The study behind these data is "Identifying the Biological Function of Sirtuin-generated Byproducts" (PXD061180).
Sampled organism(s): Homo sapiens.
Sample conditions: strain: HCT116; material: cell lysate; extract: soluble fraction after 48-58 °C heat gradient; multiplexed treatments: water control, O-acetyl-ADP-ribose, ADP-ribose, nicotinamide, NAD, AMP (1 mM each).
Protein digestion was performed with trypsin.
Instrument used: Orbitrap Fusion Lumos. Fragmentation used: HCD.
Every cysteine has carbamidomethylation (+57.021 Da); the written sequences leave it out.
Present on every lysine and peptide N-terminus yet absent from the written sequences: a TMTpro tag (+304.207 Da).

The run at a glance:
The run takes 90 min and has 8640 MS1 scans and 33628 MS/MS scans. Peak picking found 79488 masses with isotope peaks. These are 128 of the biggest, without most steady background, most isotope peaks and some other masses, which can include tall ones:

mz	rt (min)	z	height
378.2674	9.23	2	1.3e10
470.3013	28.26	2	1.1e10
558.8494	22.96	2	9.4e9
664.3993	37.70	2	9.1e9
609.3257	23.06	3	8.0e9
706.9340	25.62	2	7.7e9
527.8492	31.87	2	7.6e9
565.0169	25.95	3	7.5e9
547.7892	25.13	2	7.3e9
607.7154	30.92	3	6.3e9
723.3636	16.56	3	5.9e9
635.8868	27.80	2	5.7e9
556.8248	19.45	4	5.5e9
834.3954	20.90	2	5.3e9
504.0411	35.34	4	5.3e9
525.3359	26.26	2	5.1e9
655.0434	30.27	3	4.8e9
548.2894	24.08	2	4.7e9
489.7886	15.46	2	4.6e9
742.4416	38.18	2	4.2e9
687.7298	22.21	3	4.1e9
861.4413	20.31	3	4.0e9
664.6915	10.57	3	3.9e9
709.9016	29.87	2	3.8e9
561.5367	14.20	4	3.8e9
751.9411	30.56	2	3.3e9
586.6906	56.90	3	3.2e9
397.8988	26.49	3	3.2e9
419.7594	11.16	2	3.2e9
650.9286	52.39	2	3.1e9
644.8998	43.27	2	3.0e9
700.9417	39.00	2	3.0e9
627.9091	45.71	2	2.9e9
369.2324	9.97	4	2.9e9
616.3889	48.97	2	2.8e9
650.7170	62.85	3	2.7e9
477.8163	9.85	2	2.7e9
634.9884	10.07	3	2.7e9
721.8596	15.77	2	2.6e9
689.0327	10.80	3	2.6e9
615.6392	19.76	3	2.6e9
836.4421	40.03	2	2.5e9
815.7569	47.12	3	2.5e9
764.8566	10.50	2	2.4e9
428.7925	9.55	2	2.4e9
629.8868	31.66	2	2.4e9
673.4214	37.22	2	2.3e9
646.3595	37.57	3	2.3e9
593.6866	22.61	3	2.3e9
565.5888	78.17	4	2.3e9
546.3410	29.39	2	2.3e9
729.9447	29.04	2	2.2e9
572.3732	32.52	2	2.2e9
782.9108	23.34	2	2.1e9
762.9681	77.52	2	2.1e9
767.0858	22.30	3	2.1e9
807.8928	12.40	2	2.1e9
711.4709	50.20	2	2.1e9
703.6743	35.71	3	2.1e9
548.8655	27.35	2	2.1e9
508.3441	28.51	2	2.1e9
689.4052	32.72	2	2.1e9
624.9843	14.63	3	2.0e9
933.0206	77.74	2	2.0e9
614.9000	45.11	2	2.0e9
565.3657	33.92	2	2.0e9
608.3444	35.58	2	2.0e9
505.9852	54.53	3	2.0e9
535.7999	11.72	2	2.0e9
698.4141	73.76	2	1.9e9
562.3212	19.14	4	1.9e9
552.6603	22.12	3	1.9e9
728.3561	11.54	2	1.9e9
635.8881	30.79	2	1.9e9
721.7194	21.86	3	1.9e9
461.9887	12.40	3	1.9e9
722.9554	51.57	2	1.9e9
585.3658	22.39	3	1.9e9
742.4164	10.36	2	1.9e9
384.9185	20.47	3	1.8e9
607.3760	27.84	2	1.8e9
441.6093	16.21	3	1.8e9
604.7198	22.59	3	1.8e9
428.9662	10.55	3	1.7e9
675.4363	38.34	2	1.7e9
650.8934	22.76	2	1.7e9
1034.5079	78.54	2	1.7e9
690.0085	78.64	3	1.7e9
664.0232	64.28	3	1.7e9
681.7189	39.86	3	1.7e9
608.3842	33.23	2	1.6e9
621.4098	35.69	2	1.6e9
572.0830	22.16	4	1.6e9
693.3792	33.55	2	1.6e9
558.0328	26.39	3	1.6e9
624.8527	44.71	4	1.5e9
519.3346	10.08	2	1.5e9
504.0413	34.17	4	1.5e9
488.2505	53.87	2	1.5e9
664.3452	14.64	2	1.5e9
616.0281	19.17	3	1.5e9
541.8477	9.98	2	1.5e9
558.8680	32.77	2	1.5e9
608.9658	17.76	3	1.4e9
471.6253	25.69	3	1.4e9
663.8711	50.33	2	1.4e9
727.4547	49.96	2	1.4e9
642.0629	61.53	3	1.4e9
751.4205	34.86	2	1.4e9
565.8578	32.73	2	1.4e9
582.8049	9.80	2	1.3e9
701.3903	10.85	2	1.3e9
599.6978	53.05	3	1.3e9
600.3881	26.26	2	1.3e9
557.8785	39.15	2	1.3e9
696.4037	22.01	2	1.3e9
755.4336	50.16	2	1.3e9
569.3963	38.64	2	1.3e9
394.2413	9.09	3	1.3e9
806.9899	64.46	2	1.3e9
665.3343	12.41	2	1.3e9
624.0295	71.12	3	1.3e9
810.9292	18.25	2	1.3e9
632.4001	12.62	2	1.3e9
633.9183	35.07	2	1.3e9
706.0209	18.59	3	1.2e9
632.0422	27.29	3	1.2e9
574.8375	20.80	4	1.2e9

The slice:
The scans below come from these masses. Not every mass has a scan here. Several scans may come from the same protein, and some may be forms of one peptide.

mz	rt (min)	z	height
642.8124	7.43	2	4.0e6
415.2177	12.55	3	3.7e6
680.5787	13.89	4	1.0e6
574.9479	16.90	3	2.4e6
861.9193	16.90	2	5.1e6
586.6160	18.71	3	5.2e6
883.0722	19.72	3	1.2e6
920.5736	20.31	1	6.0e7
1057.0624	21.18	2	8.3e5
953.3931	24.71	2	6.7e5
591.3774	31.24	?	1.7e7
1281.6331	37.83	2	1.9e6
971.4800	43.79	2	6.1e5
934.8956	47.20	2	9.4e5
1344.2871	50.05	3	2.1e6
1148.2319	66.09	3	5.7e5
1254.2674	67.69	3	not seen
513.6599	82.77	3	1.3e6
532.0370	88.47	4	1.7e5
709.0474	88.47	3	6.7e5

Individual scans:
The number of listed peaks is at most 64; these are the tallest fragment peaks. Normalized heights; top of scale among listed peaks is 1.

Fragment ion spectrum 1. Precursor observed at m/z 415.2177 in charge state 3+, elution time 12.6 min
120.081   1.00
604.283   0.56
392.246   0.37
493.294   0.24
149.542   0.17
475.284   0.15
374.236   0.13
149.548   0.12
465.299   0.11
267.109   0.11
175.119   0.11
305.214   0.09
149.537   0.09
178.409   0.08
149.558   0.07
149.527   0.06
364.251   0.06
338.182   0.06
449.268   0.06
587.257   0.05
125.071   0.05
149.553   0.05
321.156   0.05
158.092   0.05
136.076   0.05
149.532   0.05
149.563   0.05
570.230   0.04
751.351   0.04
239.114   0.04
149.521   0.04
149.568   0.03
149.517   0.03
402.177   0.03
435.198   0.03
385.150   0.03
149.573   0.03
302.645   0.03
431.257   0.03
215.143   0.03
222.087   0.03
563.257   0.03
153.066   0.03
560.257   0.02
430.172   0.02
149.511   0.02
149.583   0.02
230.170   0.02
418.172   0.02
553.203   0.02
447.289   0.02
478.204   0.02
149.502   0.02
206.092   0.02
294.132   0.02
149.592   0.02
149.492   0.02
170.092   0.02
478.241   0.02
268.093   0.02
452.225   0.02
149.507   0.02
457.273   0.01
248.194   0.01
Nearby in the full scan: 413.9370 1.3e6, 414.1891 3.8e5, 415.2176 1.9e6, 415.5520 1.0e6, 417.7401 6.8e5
Ions assigned: no ion series assigned
Candidate sequences: none found

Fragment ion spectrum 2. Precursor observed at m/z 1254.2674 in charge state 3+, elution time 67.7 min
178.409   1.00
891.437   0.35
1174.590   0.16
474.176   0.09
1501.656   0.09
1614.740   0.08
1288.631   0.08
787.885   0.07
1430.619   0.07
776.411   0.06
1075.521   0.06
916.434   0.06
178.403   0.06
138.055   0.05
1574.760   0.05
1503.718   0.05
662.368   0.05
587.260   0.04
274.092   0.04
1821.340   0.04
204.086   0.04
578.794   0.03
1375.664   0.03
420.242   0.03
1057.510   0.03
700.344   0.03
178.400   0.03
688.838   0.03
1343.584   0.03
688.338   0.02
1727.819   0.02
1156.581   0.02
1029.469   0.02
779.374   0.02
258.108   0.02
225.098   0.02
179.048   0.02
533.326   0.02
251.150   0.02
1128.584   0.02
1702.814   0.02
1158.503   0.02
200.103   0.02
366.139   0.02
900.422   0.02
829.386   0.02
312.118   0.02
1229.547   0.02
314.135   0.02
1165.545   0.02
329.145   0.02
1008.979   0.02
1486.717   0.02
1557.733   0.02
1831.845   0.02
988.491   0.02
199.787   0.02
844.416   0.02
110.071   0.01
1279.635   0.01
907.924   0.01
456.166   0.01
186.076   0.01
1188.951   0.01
Ions assigned:
179.05,y1+ +C
474.18,y4+ +HSA
587.26,y5+ +L
700.34,y6+ +I
829.39,y7+ +E
900.42,y8+ +A
1029.47,y9+ +E
1158.50,y10+ +E
1229.55,y11+ +A
1343.58,y12+ +N
1430.62,y13+ +S
1501.66,y14+ +A
1614.74,y15+ +I
1727.82,y16+ +I
420.24,b1+ +D
533.33,b2+ +L
662.37,b3+ +E
776.41,b4+ +N
891.44,b5+ +D
988.49,b6+ +P
1075.52,b7+ +S
1174.59,b8+ +V
1288.63,b9+ +N
1375.66,b10+ +S
1503.72,b11+ +Q
1574.76,b12+ +A
1702.81,b13+ +Q
1831.85,b14+ +E
456.17,y4-H2O+
1057.51,b7-H2O+
1156.58,b8-H2O+
1557.73,b12-NH3+
200.10,int. QA
225.10,int. HS
251.15,int. LH
258.11,int. QE
329.15,int. AQE
110.07,Imm-H
Candidate sequences: {"DLENDPSVNSQAQETTIIASNAEEAEILHSAC": "99%"}
From: Torsin-1A-interacting protein 2 (TOR1AIP2, Q8NFQ8)

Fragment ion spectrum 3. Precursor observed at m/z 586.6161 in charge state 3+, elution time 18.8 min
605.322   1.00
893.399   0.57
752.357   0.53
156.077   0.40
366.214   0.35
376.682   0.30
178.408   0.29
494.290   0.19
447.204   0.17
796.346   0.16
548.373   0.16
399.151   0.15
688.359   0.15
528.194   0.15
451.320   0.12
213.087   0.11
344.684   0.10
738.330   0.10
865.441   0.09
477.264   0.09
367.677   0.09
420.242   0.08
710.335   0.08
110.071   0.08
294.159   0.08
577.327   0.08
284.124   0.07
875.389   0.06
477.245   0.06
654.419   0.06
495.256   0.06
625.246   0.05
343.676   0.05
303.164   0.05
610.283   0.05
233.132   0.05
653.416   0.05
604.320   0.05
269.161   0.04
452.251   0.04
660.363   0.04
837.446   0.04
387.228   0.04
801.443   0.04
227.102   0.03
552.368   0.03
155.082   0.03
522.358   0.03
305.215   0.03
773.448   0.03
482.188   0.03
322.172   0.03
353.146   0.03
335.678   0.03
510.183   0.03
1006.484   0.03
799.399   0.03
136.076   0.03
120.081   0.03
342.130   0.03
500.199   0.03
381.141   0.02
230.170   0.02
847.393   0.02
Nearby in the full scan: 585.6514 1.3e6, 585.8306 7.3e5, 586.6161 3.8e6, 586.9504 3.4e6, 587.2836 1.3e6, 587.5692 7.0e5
Ions assigned:
156.08,y1+ +H
269.16,y2+ +L
366.21,y3+ +P
495.26,y4+ +E
610.28,y5+ +D
796.35,y7+ +GE
893.40,y8+ +P
447.20,y8++
1006.48,y9+ +L
420.24,b1+ +D
477.26,b2+ +G
605.32,b3+ +Q
752.36,b4+ +M[+15.9949]
865.44,b5+ +L
477.25,y4-H2O+
875.39,y8-H2O+
688.36,b4-CH4SO+
801.44,b5-CH4SO+
577.33,a3+
837.45,a5+
155.08,int. PG
227.10,int. EP
284.12,int. PGE
342.13,int. DEP
399.15,int. PGED
528.19,int. PGEDE
625.25,int. PGEDEP
110.07,Imm-H
305.22,tag ion
Candidate sequences: {"DGQM[+15.9949]LPGEDEPLH": "99%"}
From: Splicing factor 1 (SF1, Q15637)

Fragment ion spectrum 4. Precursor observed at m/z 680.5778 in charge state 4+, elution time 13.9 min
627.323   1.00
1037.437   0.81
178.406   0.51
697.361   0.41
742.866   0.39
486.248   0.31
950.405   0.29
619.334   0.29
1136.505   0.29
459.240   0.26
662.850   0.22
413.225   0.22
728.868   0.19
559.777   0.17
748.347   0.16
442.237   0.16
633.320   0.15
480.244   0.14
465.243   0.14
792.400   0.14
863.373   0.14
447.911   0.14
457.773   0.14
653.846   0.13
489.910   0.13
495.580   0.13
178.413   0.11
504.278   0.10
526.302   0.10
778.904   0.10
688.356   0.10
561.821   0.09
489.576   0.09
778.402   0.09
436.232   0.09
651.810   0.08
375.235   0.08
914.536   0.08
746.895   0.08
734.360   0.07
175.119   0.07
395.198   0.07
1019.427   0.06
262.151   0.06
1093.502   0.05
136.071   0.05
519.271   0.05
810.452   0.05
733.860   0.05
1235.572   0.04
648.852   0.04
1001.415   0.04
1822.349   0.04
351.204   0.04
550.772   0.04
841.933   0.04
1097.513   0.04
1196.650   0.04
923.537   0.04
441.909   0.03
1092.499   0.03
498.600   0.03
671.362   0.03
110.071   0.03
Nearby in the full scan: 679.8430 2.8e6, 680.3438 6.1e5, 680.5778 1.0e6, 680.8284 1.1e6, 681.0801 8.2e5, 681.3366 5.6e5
Ions assigned:
175.12,y1+ +R
262.15,y2+ +S
375.24,y3+ +L
504.28,y4+ +E
633.32,y5+ +E
748.35,y6+ +D
863.37,y7+ +D
950.41,y8+ +S
1037.44,y9+ +S
1136.51,y10+ +V
1235.57,y11+ +V
914.54,b5+
457.77,b5++
526.30,b6++ +H
351.20,b6+++
561.82,b7++ +A
619.33,b8++ +D
413.23,b8+++
662.85,b9++ +S
442.24,b9+++
742.87,b10++ +C
495.58,b10+++
792.40,b11++ +V
841.93,b12++ +V
1019.43,y9-H2O+
653.85,b9-H2O++
733.86,b10-H2O++
110.07,Imm-H
734.36,b10-H2O++ iso1
Candidate sequences: {"RLPQDHADSCVVSSDDEELSR": "99%"}
From: E3 ubiquitin-protein ligase RNF4 (RNF4, P78317)

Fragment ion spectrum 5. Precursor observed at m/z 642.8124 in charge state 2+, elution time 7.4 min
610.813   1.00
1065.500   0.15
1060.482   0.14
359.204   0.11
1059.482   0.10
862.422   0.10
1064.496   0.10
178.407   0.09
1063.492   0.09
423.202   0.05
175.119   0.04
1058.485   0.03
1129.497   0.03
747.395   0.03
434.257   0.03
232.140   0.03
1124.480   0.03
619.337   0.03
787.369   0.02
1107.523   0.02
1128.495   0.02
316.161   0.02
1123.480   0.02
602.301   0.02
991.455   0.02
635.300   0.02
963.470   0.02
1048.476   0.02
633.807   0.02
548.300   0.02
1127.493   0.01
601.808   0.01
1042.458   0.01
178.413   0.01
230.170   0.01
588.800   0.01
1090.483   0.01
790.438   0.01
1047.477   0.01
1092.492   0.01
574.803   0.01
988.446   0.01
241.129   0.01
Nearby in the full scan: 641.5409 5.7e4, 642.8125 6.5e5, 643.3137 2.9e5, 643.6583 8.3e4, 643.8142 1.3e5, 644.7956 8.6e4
Ions assigned:
175.12,y1+ +R
423.20,y3+ +TM[+15.9949]
434.26,b1+ +E
548.30,b2+ +N
619.34,b3+ +A
747.40,b4+ +Q
862.42,b5+ +D
963.47,b6+ +T
359.20,y3-CH4SO+
787.37,y7-CH4SO+
1092.49,b7-H2O+
610.81,p-CH4SO++
633.81,p-H2O++
Candidate sequences: {"ENAQDTM[+15.9949]R": "90%"}
From: Torsin-1A-interacting protein 2 (TOR1AIP2, Q8NFQ8)

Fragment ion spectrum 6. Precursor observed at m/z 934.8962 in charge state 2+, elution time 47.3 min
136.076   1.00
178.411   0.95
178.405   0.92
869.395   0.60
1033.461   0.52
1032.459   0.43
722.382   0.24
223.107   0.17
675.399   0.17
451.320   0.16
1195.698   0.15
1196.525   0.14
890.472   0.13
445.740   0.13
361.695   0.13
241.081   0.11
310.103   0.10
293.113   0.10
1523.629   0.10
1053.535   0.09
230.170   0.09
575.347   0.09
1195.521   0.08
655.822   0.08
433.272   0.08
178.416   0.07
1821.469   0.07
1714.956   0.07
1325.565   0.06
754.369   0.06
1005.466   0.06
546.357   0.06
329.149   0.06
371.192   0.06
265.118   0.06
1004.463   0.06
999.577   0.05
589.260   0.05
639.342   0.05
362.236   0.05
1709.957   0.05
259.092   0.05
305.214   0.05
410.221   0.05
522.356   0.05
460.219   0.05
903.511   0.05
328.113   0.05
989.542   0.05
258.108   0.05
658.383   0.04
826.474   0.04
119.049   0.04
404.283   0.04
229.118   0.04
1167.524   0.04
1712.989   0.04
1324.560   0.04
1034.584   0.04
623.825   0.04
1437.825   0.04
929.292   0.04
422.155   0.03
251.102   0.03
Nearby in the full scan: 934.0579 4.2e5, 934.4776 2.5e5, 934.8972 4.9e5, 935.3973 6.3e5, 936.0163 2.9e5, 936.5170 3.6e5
Ions assigned:
329.15,y2+ +YF
362.24,b1+ +G
639.34,b3+ +YN
754.37,b4+ +D
869.40,b5+ +D
1032.46,b6+ +Y
1195.52,b7+ +Y
1324.56,b8+ +E
1004.46,a6+
1167.52,a7+
422.16,int. YEE
136.08,Imm-Y
305.21,tag ion
1005.47,a6+ iso1
1033.46,b6+ iso1
Candidate sequences: {"GYNDDYYEESYF": "99%"}
From: Emerin (EMD, P50402)

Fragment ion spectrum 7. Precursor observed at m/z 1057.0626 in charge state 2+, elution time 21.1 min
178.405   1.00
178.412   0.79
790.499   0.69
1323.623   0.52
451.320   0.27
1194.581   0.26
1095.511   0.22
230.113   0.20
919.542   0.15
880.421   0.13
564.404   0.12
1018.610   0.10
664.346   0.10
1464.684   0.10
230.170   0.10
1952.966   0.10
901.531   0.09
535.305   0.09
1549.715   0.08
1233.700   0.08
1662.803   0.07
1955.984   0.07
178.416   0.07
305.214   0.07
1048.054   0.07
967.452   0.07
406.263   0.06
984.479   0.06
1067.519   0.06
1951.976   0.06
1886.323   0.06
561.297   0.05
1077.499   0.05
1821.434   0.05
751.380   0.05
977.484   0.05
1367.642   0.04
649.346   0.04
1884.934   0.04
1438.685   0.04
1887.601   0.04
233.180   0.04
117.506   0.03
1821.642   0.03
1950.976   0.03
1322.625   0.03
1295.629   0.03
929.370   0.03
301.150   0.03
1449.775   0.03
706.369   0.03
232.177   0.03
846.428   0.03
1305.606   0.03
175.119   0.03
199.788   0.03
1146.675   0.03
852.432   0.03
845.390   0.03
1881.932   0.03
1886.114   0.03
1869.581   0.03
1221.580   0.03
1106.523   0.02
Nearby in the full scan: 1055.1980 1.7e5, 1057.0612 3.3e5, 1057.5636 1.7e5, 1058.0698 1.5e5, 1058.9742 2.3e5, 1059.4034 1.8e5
Ions assigned:
451.32,y1+ +K
564.40,y2+ +I
790.50,y4+ +PE
919.54,y5+ +E
1018.61,y6+ +V
1146.68,y7+ +Q
1233.70,y8+ +S
1449.78,y10+ +SE
406.26,b1+ +T
535.31,b2+ +E
664.35,b3+ +E
751.38,b4+ +S
880.42,b5+ +E
967.45,b6+ +S
1095.51,b7+ +Q
1194.58,b8+ +V
1323.62,b9+ +E
1549.72,b11+ +PE
1662.80,b12+ +I
901.53,y5-H2O+
1077.50,b7-H2O+
1305.61,b9-H2O+
852.43,a5+
1067.52,a7+
1295.63,a9+
1048.05,p-H2O++
305.21,tag ion
Candidate sequences: {"TEESESQVEPEIK": "99%"}
From: Sentrin-specific protease 6 (SENP6, Q9GZR1)

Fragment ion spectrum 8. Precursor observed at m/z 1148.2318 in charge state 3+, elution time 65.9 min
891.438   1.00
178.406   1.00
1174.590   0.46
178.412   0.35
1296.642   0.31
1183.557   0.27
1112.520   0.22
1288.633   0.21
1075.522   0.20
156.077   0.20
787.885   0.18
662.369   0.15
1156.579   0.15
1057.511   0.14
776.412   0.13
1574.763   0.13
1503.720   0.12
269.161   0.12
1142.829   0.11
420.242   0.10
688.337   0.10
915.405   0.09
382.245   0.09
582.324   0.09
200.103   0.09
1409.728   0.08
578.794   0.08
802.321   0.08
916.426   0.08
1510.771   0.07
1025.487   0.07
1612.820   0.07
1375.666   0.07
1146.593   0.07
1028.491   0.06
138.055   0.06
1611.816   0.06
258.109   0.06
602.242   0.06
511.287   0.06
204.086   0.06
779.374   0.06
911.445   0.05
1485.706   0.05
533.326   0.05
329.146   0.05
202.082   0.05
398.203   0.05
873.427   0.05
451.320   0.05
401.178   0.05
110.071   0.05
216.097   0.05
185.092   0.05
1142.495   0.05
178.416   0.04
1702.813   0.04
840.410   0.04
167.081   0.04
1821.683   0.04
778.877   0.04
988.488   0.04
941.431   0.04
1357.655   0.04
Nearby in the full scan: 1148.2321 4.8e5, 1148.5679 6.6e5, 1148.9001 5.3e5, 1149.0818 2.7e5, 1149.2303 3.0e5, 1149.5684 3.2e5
Compared with scan 2, the neutral mass is about 318.11 Da lighter. Recurring here: scan 2's b6+, b7+, b8+, b9+, b10+, b11+, b12+ and b13+. Moved by the same mass: that scan's y5+ to 269.16 (y2+ here), y6+ to 382.25 (y3+ here), y7+ to 511.29 (y4+ here), y8+ to 582.32 (y5+ here), y10+ to 840.41 (y7+ here).
Ions assigned:
156.08,y1+ +H
269.16,y2+ +L
382.25,y3+ +I
511.29,y4+ +E
582.32,y5+ +A
840.41,y7+ +EE
911.45,y8+ +A
1025.49,y9+ +N
1112.52,y10+ +S
1183.56,y11+ +A
1296.64,y12+ +I
1409.73,y13+ +I
1510.77,y14+ +T
1611.82,y15+ +T
420.24,b1+ +D
533.33,b2+ +L
662.37,b3+ +E
776.41,b4+ +N
891.44,b5+ +D
988.49,b6+ +P
1075.52,b7+ +S
1174.59,b8+ +V
1288.63,b9+ +N
1375.67,b10+ +S
1503.72,b11+ +Q
1574.76,b12+ +A
1702.81,b13+ +Q
873.43,b5-H2O+
1057.51,b7-H2O+
1156.58,b8-H2O+
1357.66,b10-H2O+
1485.71,b11-H2O+
1146.59,a8+
167.08,int. PS-H2O
185.09,int. PS
200.10,int. QA
202.08,int. NS
216.10,int. SQ
258.11,int. QE
329.15,int. AQE
398.20,int. PSVN
401.18,int. NSQA
110.07,Imm-H
1612.82,y15+ iso1
Candidate sequences: {"DLENDPSVNSQAQETTIIASNAEEAEILH": "99%"}
From: Torsin-1A-interacting protein 2 (TOR1AIP2, Q8NFQ8)

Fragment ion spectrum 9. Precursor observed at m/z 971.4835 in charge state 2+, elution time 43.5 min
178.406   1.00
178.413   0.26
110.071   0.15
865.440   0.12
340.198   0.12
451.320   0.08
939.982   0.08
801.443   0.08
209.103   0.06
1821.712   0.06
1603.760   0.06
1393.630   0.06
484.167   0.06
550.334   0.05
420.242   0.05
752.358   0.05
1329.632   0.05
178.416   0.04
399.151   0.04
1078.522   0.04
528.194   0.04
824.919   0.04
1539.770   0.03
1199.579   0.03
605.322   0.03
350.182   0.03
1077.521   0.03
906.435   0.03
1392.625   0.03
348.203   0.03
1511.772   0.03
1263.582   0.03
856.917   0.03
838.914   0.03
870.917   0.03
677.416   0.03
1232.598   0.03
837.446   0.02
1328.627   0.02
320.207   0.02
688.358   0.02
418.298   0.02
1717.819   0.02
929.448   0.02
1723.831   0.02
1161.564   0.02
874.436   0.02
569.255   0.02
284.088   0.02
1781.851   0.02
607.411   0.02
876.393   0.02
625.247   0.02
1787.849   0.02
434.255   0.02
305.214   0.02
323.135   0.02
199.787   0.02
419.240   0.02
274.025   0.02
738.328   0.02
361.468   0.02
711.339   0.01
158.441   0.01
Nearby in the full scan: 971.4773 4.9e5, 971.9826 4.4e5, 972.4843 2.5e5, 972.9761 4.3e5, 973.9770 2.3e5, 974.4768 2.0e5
Relative to scan 3, this peptide measures about 184.13 Da heavier. Shared peaks include that scan's b1+, b3+, b4+ and b5+. Shifted by that mass: that scan's y1+ to 340.20 (y3+ here), y3+ to 550.33 (y5+ here), y8+ to 1077.52 (y10+ here).
Ions assigned:
340.20,y3+ +HAL
550.33,y5+ +PL
1077.52,y10+
420.24,b1+ +D
605.32,b3+ +GQ
752.36,b4+ +M[+15.9949]
865.44,b5+ +L
1263.58,b9+
1392.63,b10+ +E
688.36,b4-CH4SO+
801.44,b5-CH4SO+
1199.58,b9-CH4SO+
1328.63,b10-CH4SO+
837.45,a5+
110.07,Imm-H
305.21,tag ion
1078.52,y10+ iso1
Candidate sequences: {"DGQM[+15.9949]LPGEDEPLHAL": "99%"}
From: Splicing factor 1 (SF1, Q15637)

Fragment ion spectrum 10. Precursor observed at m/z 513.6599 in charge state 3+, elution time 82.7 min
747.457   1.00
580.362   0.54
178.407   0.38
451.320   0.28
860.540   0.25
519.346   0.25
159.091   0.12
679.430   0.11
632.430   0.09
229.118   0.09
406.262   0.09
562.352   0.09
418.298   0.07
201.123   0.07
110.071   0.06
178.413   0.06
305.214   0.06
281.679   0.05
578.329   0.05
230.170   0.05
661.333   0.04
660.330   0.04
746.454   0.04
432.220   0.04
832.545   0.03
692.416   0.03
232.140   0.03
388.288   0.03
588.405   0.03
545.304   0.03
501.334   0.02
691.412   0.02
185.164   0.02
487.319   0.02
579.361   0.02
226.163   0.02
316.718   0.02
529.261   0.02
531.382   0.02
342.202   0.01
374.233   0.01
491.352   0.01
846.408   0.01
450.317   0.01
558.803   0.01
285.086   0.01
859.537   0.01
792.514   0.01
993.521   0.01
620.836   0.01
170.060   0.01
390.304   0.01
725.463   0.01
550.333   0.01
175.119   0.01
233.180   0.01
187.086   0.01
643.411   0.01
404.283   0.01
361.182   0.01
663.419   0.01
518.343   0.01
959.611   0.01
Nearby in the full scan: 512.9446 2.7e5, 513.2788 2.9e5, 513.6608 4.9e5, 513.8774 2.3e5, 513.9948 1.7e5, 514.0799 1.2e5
Ions assigned:
451.32,y1+ +K
226.16,y1++
580.36,y2+ +E
679.43,y3+ +V
792.51,y4+ +L
406.26,b1+ +T
519.35,b2+ +I
632.43,b3+ +L
747.46,b4+ +D
860.54,b5+ +L
959.61,b6+ +V
562.35,y2-H2O+
281.68,y2-H2O++
501.33,b2-H2O+
491.35,a2+
832.55,a5+
201.12,int. LD-CO
229.12,int. LD
342.20,int. ILD
305.21,tag ion
Candidate sequences: {"TILDLVEK": "99%"}
From: Lysine-specific demethylase 4A (KDM4A, O75164)

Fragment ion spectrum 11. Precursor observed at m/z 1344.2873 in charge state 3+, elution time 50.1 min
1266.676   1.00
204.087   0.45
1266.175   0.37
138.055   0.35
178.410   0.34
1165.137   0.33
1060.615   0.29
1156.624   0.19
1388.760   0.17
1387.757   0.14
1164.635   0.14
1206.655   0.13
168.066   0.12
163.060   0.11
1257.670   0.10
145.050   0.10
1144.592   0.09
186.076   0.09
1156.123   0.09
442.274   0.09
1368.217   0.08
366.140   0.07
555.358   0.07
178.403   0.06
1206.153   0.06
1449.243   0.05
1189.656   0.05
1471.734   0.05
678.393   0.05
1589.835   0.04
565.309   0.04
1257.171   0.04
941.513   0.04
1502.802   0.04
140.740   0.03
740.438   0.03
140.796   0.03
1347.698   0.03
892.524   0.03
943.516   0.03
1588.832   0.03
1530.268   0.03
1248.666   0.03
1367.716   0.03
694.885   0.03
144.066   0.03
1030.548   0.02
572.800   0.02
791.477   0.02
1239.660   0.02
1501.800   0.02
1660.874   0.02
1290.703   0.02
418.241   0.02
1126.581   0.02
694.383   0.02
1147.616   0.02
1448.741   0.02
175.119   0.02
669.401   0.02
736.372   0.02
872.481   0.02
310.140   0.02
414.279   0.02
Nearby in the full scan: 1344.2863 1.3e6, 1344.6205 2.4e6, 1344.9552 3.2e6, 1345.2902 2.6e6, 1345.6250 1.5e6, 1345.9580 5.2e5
Ions assigned:
175.12,y1+ +R
418.24,y4+ +TAA
565.31,y5+ +F
678.39,y6+ +I
791.48,y7+ +I
892.52,y8+ +T
1060.62,y10+ +PA
1189.66,y11+ +E
1290.70,y12+ +T
1387.76,y13+ +P
694.38,y13++
1501.80,y14+ +N
1588.83,y15+ +S
442.27,b1+ +H
555.36,b2+ +L
669.40,b3+ +N
740.44,b4+ +A
941.51,b6+ +SN
1347.70,b10-H2O+
414.28,a1+
138.06,HexNAc fragment oxonium
144.07,HexNAc fragment oxonium
168.07,HexNAc-2H2O oxonium
186.08,HexNAc-H2O oxonium
204.09,HexNAc oxonium
366.14,HexHexNAc oxonium
1164.64,Y0++
1266.18,Y1++
1367.72,Y2++
1448.74,Y3++
694.89,y13++ iso1
1165.14,Y0++ iso1
1266.68,Y1++ iso1
1368.22,Y2++ iso1
1388.76,y13+ iso1
1449.24,Y3++ iso1
1502.80,y14+ iso1
1589.84,y15+ iso1
Candidate sequences: {"HLN[+1702.5813]ASNPTEPATIIFTAAR": "90%"}
From: Torsin-1A-interacting protein 2 (TOR1AIP2, Q8NFQ8)

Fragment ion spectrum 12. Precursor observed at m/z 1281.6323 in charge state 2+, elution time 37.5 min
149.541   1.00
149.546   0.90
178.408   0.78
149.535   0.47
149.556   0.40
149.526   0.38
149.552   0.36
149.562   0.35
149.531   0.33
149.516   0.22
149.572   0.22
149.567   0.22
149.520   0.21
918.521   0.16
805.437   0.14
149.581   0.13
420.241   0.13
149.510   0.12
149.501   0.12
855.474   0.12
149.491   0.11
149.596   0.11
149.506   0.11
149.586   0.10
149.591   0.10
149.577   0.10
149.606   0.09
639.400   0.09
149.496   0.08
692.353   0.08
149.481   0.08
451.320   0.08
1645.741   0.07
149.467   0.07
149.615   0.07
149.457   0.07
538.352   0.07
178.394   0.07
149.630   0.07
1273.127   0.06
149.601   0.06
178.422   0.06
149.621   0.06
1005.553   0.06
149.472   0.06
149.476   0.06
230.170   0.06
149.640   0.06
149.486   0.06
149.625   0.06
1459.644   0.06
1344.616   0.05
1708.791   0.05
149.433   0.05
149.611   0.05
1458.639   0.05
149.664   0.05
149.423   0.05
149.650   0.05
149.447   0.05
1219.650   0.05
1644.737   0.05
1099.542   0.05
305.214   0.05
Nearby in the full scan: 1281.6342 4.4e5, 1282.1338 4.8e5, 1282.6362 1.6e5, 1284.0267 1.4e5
Ions assigned:
451.32,y1+ +K
538.35,y2+ +S
639.40,y3+ +T
855.47,y5+ +SE
1099.54,y7+ +ED
1458.64,y10+ +DED
1644.74,y12+ +SV
420.24,b1+ +D
692.35,b4+ +GTN
805.44,b5+ +L
918.52,b6+ +L
1005.55,b7+ +S
1219.65,b9+ +VD
1273.13,p-NH3++
305.21,tag ion
1459.64,y10+ iso1
1645.74,y12+ iso1
Candidate sequences: {"DGTNLLSVDEDEDSETSK": "90%"}
From: Sentrin-specific protease 6 (SENP6, Q9GZR1)

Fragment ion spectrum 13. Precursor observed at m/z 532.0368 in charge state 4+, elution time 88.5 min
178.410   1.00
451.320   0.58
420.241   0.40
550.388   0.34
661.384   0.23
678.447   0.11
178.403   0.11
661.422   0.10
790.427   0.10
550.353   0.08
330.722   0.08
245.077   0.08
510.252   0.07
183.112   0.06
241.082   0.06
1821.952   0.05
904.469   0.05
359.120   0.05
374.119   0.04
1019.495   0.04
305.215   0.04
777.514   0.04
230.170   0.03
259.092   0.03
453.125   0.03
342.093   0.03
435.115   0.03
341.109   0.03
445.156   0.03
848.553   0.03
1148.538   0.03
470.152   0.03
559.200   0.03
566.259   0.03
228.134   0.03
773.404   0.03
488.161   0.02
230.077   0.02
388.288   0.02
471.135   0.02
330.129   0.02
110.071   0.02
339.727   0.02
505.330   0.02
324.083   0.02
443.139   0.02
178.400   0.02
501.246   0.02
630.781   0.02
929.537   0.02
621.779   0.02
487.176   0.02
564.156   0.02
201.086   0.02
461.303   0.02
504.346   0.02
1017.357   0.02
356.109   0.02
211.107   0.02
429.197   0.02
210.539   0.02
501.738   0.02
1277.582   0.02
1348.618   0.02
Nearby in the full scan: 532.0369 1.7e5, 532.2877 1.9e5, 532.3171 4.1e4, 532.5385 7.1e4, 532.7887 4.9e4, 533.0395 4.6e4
Ions assigned:
451.32,y1+ +K
550.39,y2+ +V
678.45,y3+ +Q
339.73,y3++
777.51,y4+ +V
848.55,y5+ +A
420.24,b1+ +D
661.38,b3+ +IQ
790.43,b4+ +E
904.47,b5+ +N
1019.50,b6+ +D
1148.54,b7+ +E
1277.58,b8+ +E
1348.62,b9+ +A
661.42,y3-NH3+
773.40,b4-NH3+
505.33,a2+
201.09,int. EA
228.13,int. VQ
230.08,int. ND
241.08,int. EE-H2O
245.08,int. DE
259.09,int. EE
330.13,int. EEA
341.11,int. END-H2O
356.11,int. DEE-H2O
359.12,int. END
374.12,int. DEE
429.20,int. EEAV
445.16,int. DEEA
487.18,int. QEND
488.16,int. ENDE
305.22,tag ion
Candidate sequences: {"DIQENDEEAVQVK": "99%"}
From: 26S proteasome non-ATPase regulatory subunit 11 (PSMD11, O00231)

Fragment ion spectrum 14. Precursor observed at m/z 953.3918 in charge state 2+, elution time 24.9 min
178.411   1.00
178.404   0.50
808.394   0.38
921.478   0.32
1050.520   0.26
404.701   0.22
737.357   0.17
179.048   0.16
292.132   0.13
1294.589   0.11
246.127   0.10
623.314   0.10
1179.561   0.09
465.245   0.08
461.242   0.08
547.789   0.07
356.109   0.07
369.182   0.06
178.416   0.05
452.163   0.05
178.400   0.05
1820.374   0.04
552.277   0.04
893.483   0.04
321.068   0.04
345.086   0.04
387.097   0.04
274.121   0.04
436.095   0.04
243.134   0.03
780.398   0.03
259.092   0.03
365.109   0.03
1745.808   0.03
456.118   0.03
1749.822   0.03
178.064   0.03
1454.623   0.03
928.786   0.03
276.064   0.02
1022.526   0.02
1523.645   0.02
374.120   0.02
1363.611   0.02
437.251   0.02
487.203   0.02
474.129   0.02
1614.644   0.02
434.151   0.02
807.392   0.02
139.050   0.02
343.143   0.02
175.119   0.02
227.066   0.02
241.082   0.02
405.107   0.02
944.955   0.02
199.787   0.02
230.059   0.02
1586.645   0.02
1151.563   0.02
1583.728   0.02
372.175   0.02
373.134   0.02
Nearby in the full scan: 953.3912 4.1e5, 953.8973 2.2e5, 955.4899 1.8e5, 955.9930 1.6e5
Ions assigned:
179.05,y1+ +C
292.13,y2+ +L
452.16,y3+ +C
465.25,b1+ +C
552.28,b2+ +S
623.31,b3+ +A
737.36,b4+ +N
808.39,b5+ +A
921.48,b6+ +L
1050.52,b7+ +E
1179.56,b8+ +E
1294.59,b9+ +D
1454.62,b10+ +C
1614.64,b11+ +C
274.12,y2-H2O+
434.15,y3-H2O+
437.25,a1+
780.40,a5+
893.48,a6+
1022.53,a7+
1151.56,a8+
356.11,int. EED-H2O
372.18,int. LEE
374.12,int. EED
387.10,int. EDC-H2O
405.11,int. EDC
436.10,int. DCC
487.20,int. LEED
Candidate sequences: {"CSANALEEDCCLC": "99%"}
From: Lysine-specific demethylase 4A (KDM4A, O75164)

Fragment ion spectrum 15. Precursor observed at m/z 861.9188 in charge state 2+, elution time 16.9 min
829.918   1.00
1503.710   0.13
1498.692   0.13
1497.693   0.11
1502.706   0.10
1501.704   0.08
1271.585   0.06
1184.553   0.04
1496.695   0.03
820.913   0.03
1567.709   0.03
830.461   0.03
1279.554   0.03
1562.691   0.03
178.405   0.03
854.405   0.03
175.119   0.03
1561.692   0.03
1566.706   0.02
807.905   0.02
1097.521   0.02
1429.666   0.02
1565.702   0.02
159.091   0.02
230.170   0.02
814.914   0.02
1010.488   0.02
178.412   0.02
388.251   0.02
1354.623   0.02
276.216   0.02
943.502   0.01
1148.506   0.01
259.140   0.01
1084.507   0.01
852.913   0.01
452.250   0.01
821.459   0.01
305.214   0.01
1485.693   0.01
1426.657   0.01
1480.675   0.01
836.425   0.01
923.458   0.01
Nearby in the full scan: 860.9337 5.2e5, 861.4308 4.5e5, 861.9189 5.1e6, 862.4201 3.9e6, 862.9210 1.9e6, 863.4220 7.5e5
Ions assigned:
175.12,y1+ +R
836.43,y7+
923.46,y8+ +S
1010.49,y9+ +S
1097.52,y10+ +S
1184.55,y11+ +S
1271.59,y12+ +S
452.25,b1+ +M[+15.9949]
1148.51,b9+
259.14,y2-NH3+
1084.51,b9-CH4SO+
1429.67,b11-H2O+
829.92,p-CH4SO++
852.91,p-H2O++
159.09,Imm-W
305.21,tag ion
Candidate sequences: {"M[+15.9949]SSSSSSSSWLTR": "90%"}
From: Emerin (EMD, P50402)

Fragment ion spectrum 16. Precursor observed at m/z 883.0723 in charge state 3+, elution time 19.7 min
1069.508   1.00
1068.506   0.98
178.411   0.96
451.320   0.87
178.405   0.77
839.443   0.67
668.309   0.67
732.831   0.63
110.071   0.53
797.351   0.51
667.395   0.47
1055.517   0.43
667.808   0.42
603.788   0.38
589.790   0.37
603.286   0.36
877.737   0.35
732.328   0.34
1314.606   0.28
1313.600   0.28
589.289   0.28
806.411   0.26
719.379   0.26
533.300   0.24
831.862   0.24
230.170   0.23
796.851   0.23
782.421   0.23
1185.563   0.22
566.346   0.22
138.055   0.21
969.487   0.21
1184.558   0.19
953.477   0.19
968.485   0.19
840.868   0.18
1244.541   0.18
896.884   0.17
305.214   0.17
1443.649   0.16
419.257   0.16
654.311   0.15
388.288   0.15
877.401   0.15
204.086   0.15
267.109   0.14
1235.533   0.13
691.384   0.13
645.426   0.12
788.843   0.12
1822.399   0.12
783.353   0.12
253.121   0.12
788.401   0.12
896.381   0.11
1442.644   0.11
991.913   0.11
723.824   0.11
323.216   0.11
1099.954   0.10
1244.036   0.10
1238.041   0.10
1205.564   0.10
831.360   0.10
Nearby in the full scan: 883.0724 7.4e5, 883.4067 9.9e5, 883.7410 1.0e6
Ions assigned:
451.32,y1+ +K
566.35,y2+ +D
667.40,y3+ +T
782.42,y4+ +D
839.44,y5+ +G
968.49,y6+ +E
1055.52,y7+ +S
1184.56,y8+ +E
1313.60,y9+ +E
1442.64,y10+ +E
419.26,b1+ +N
533.30,b2+ +N
719.38,b3+ +W
806.41,b4+ +S
953.48,b5+ +F
1068.51,b6+ +D
1205.56,b7+ +H
603.29,b7++
667.81,b8++ +E
732.33,b9++ +E
796.85,b10++ +E
788.40,b4-H2O+
831.36,b11-H2O++
896.38,b12-NH3++
691.38,a3+
877.40,p-NH3+++
267.11,int. HE
110.07,Imm-H
305.21,tag ion
603.79,b7++ iso1
668.31,b8++ iso1
877.74,p-NH3+++ iso1
896.88,b12-NH3++ iso1
969.49,y6+ iso1
1069.51,b6+ iso1
1185.56,y8+ iso1
1314.61,y9+ iso1
1443.65,y10+ iso1
Candidate sequences: {"NNWSFDHEEESEGDTDK": "99%"}
From: Sentrin-specific protease 6 (SENP6, Q9GZR1)

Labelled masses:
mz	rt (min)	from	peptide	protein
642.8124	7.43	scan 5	ENAQDTM[+15.9949]R	TOR1AIP2
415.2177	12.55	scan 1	no label	-
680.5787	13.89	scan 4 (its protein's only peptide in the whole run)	RLPQDHADSCVVSSDDEELSR	RNF4 (rests on one peptide)
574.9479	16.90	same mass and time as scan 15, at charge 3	M[+15.9949]SSSSSSSSWLTR	EMD
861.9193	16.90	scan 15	M[+15.9949]SSSSSSSSWLTR	EMD
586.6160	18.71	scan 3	DGQM[+15.9949]LPGEDEPLH	SF1
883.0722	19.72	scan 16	NNWSFDHEEESEGDTDK	SENP6
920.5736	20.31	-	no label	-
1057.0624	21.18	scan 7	TEESESQVEPEIK	SENP6
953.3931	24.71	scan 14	CSANALEEDCCLC	KDM4A
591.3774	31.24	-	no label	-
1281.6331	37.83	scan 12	DGTNLLSVDEDEDSETSK	SENP6
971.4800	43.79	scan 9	DGQM[+15.9949]LPGEDEPLHAL	SF1
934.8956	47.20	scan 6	GYNDDYYEESYF	EMD
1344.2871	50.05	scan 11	HLN[+1702.5813]ASNPTEPATIIFTAAR	TOR1AIP2
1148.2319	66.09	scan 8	DLENDPSVNSQAQETTIIASNAEEAEILH	TOR1AIP2
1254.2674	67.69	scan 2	DLENDPSVNSQAQETTIIASNAEEAEILHSAC	TOR1AIP2
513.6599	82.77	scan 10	TILDLVEK	KDM4A
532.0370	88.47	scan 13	DIQENDEEAVQVK	PSMD11
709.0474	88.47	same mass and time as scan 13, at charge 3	DIQENDEEAVQVK	PSMD11

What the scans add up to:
- Scans 2, 5, 8 and 11: 4 peptides of Torsin-1A-interacting protein 2 (TOR1AIP2, Q8NFQ8). These scans cover residues 16-47, 201-208 and 284-302 of its 470 residues.
- Scans 3 and 9: 2 peptides of Splicing factor 1 (SF1, Q15637). These scans cover residues 192-206 of its 639 residues.
- Scans 6 and 15: 2 peptides of Emerin (EMD, P50402). These scans cover residues 89-100 and 191-203 of its 254 residues.
- Scans 7, 12 and 16: 3 peptides of Sentrin-specific protease 6 (SENP6, Q9GZR1). These scans cover residues 32-66 and 190-202 of its 1112 residues.
- Scans 10 and 14: 2 peptides of Lysine-specific demethylase 4A (KDM4A, O75164). These scans cover residues 155-162 and 766-778 of its 1064 residues.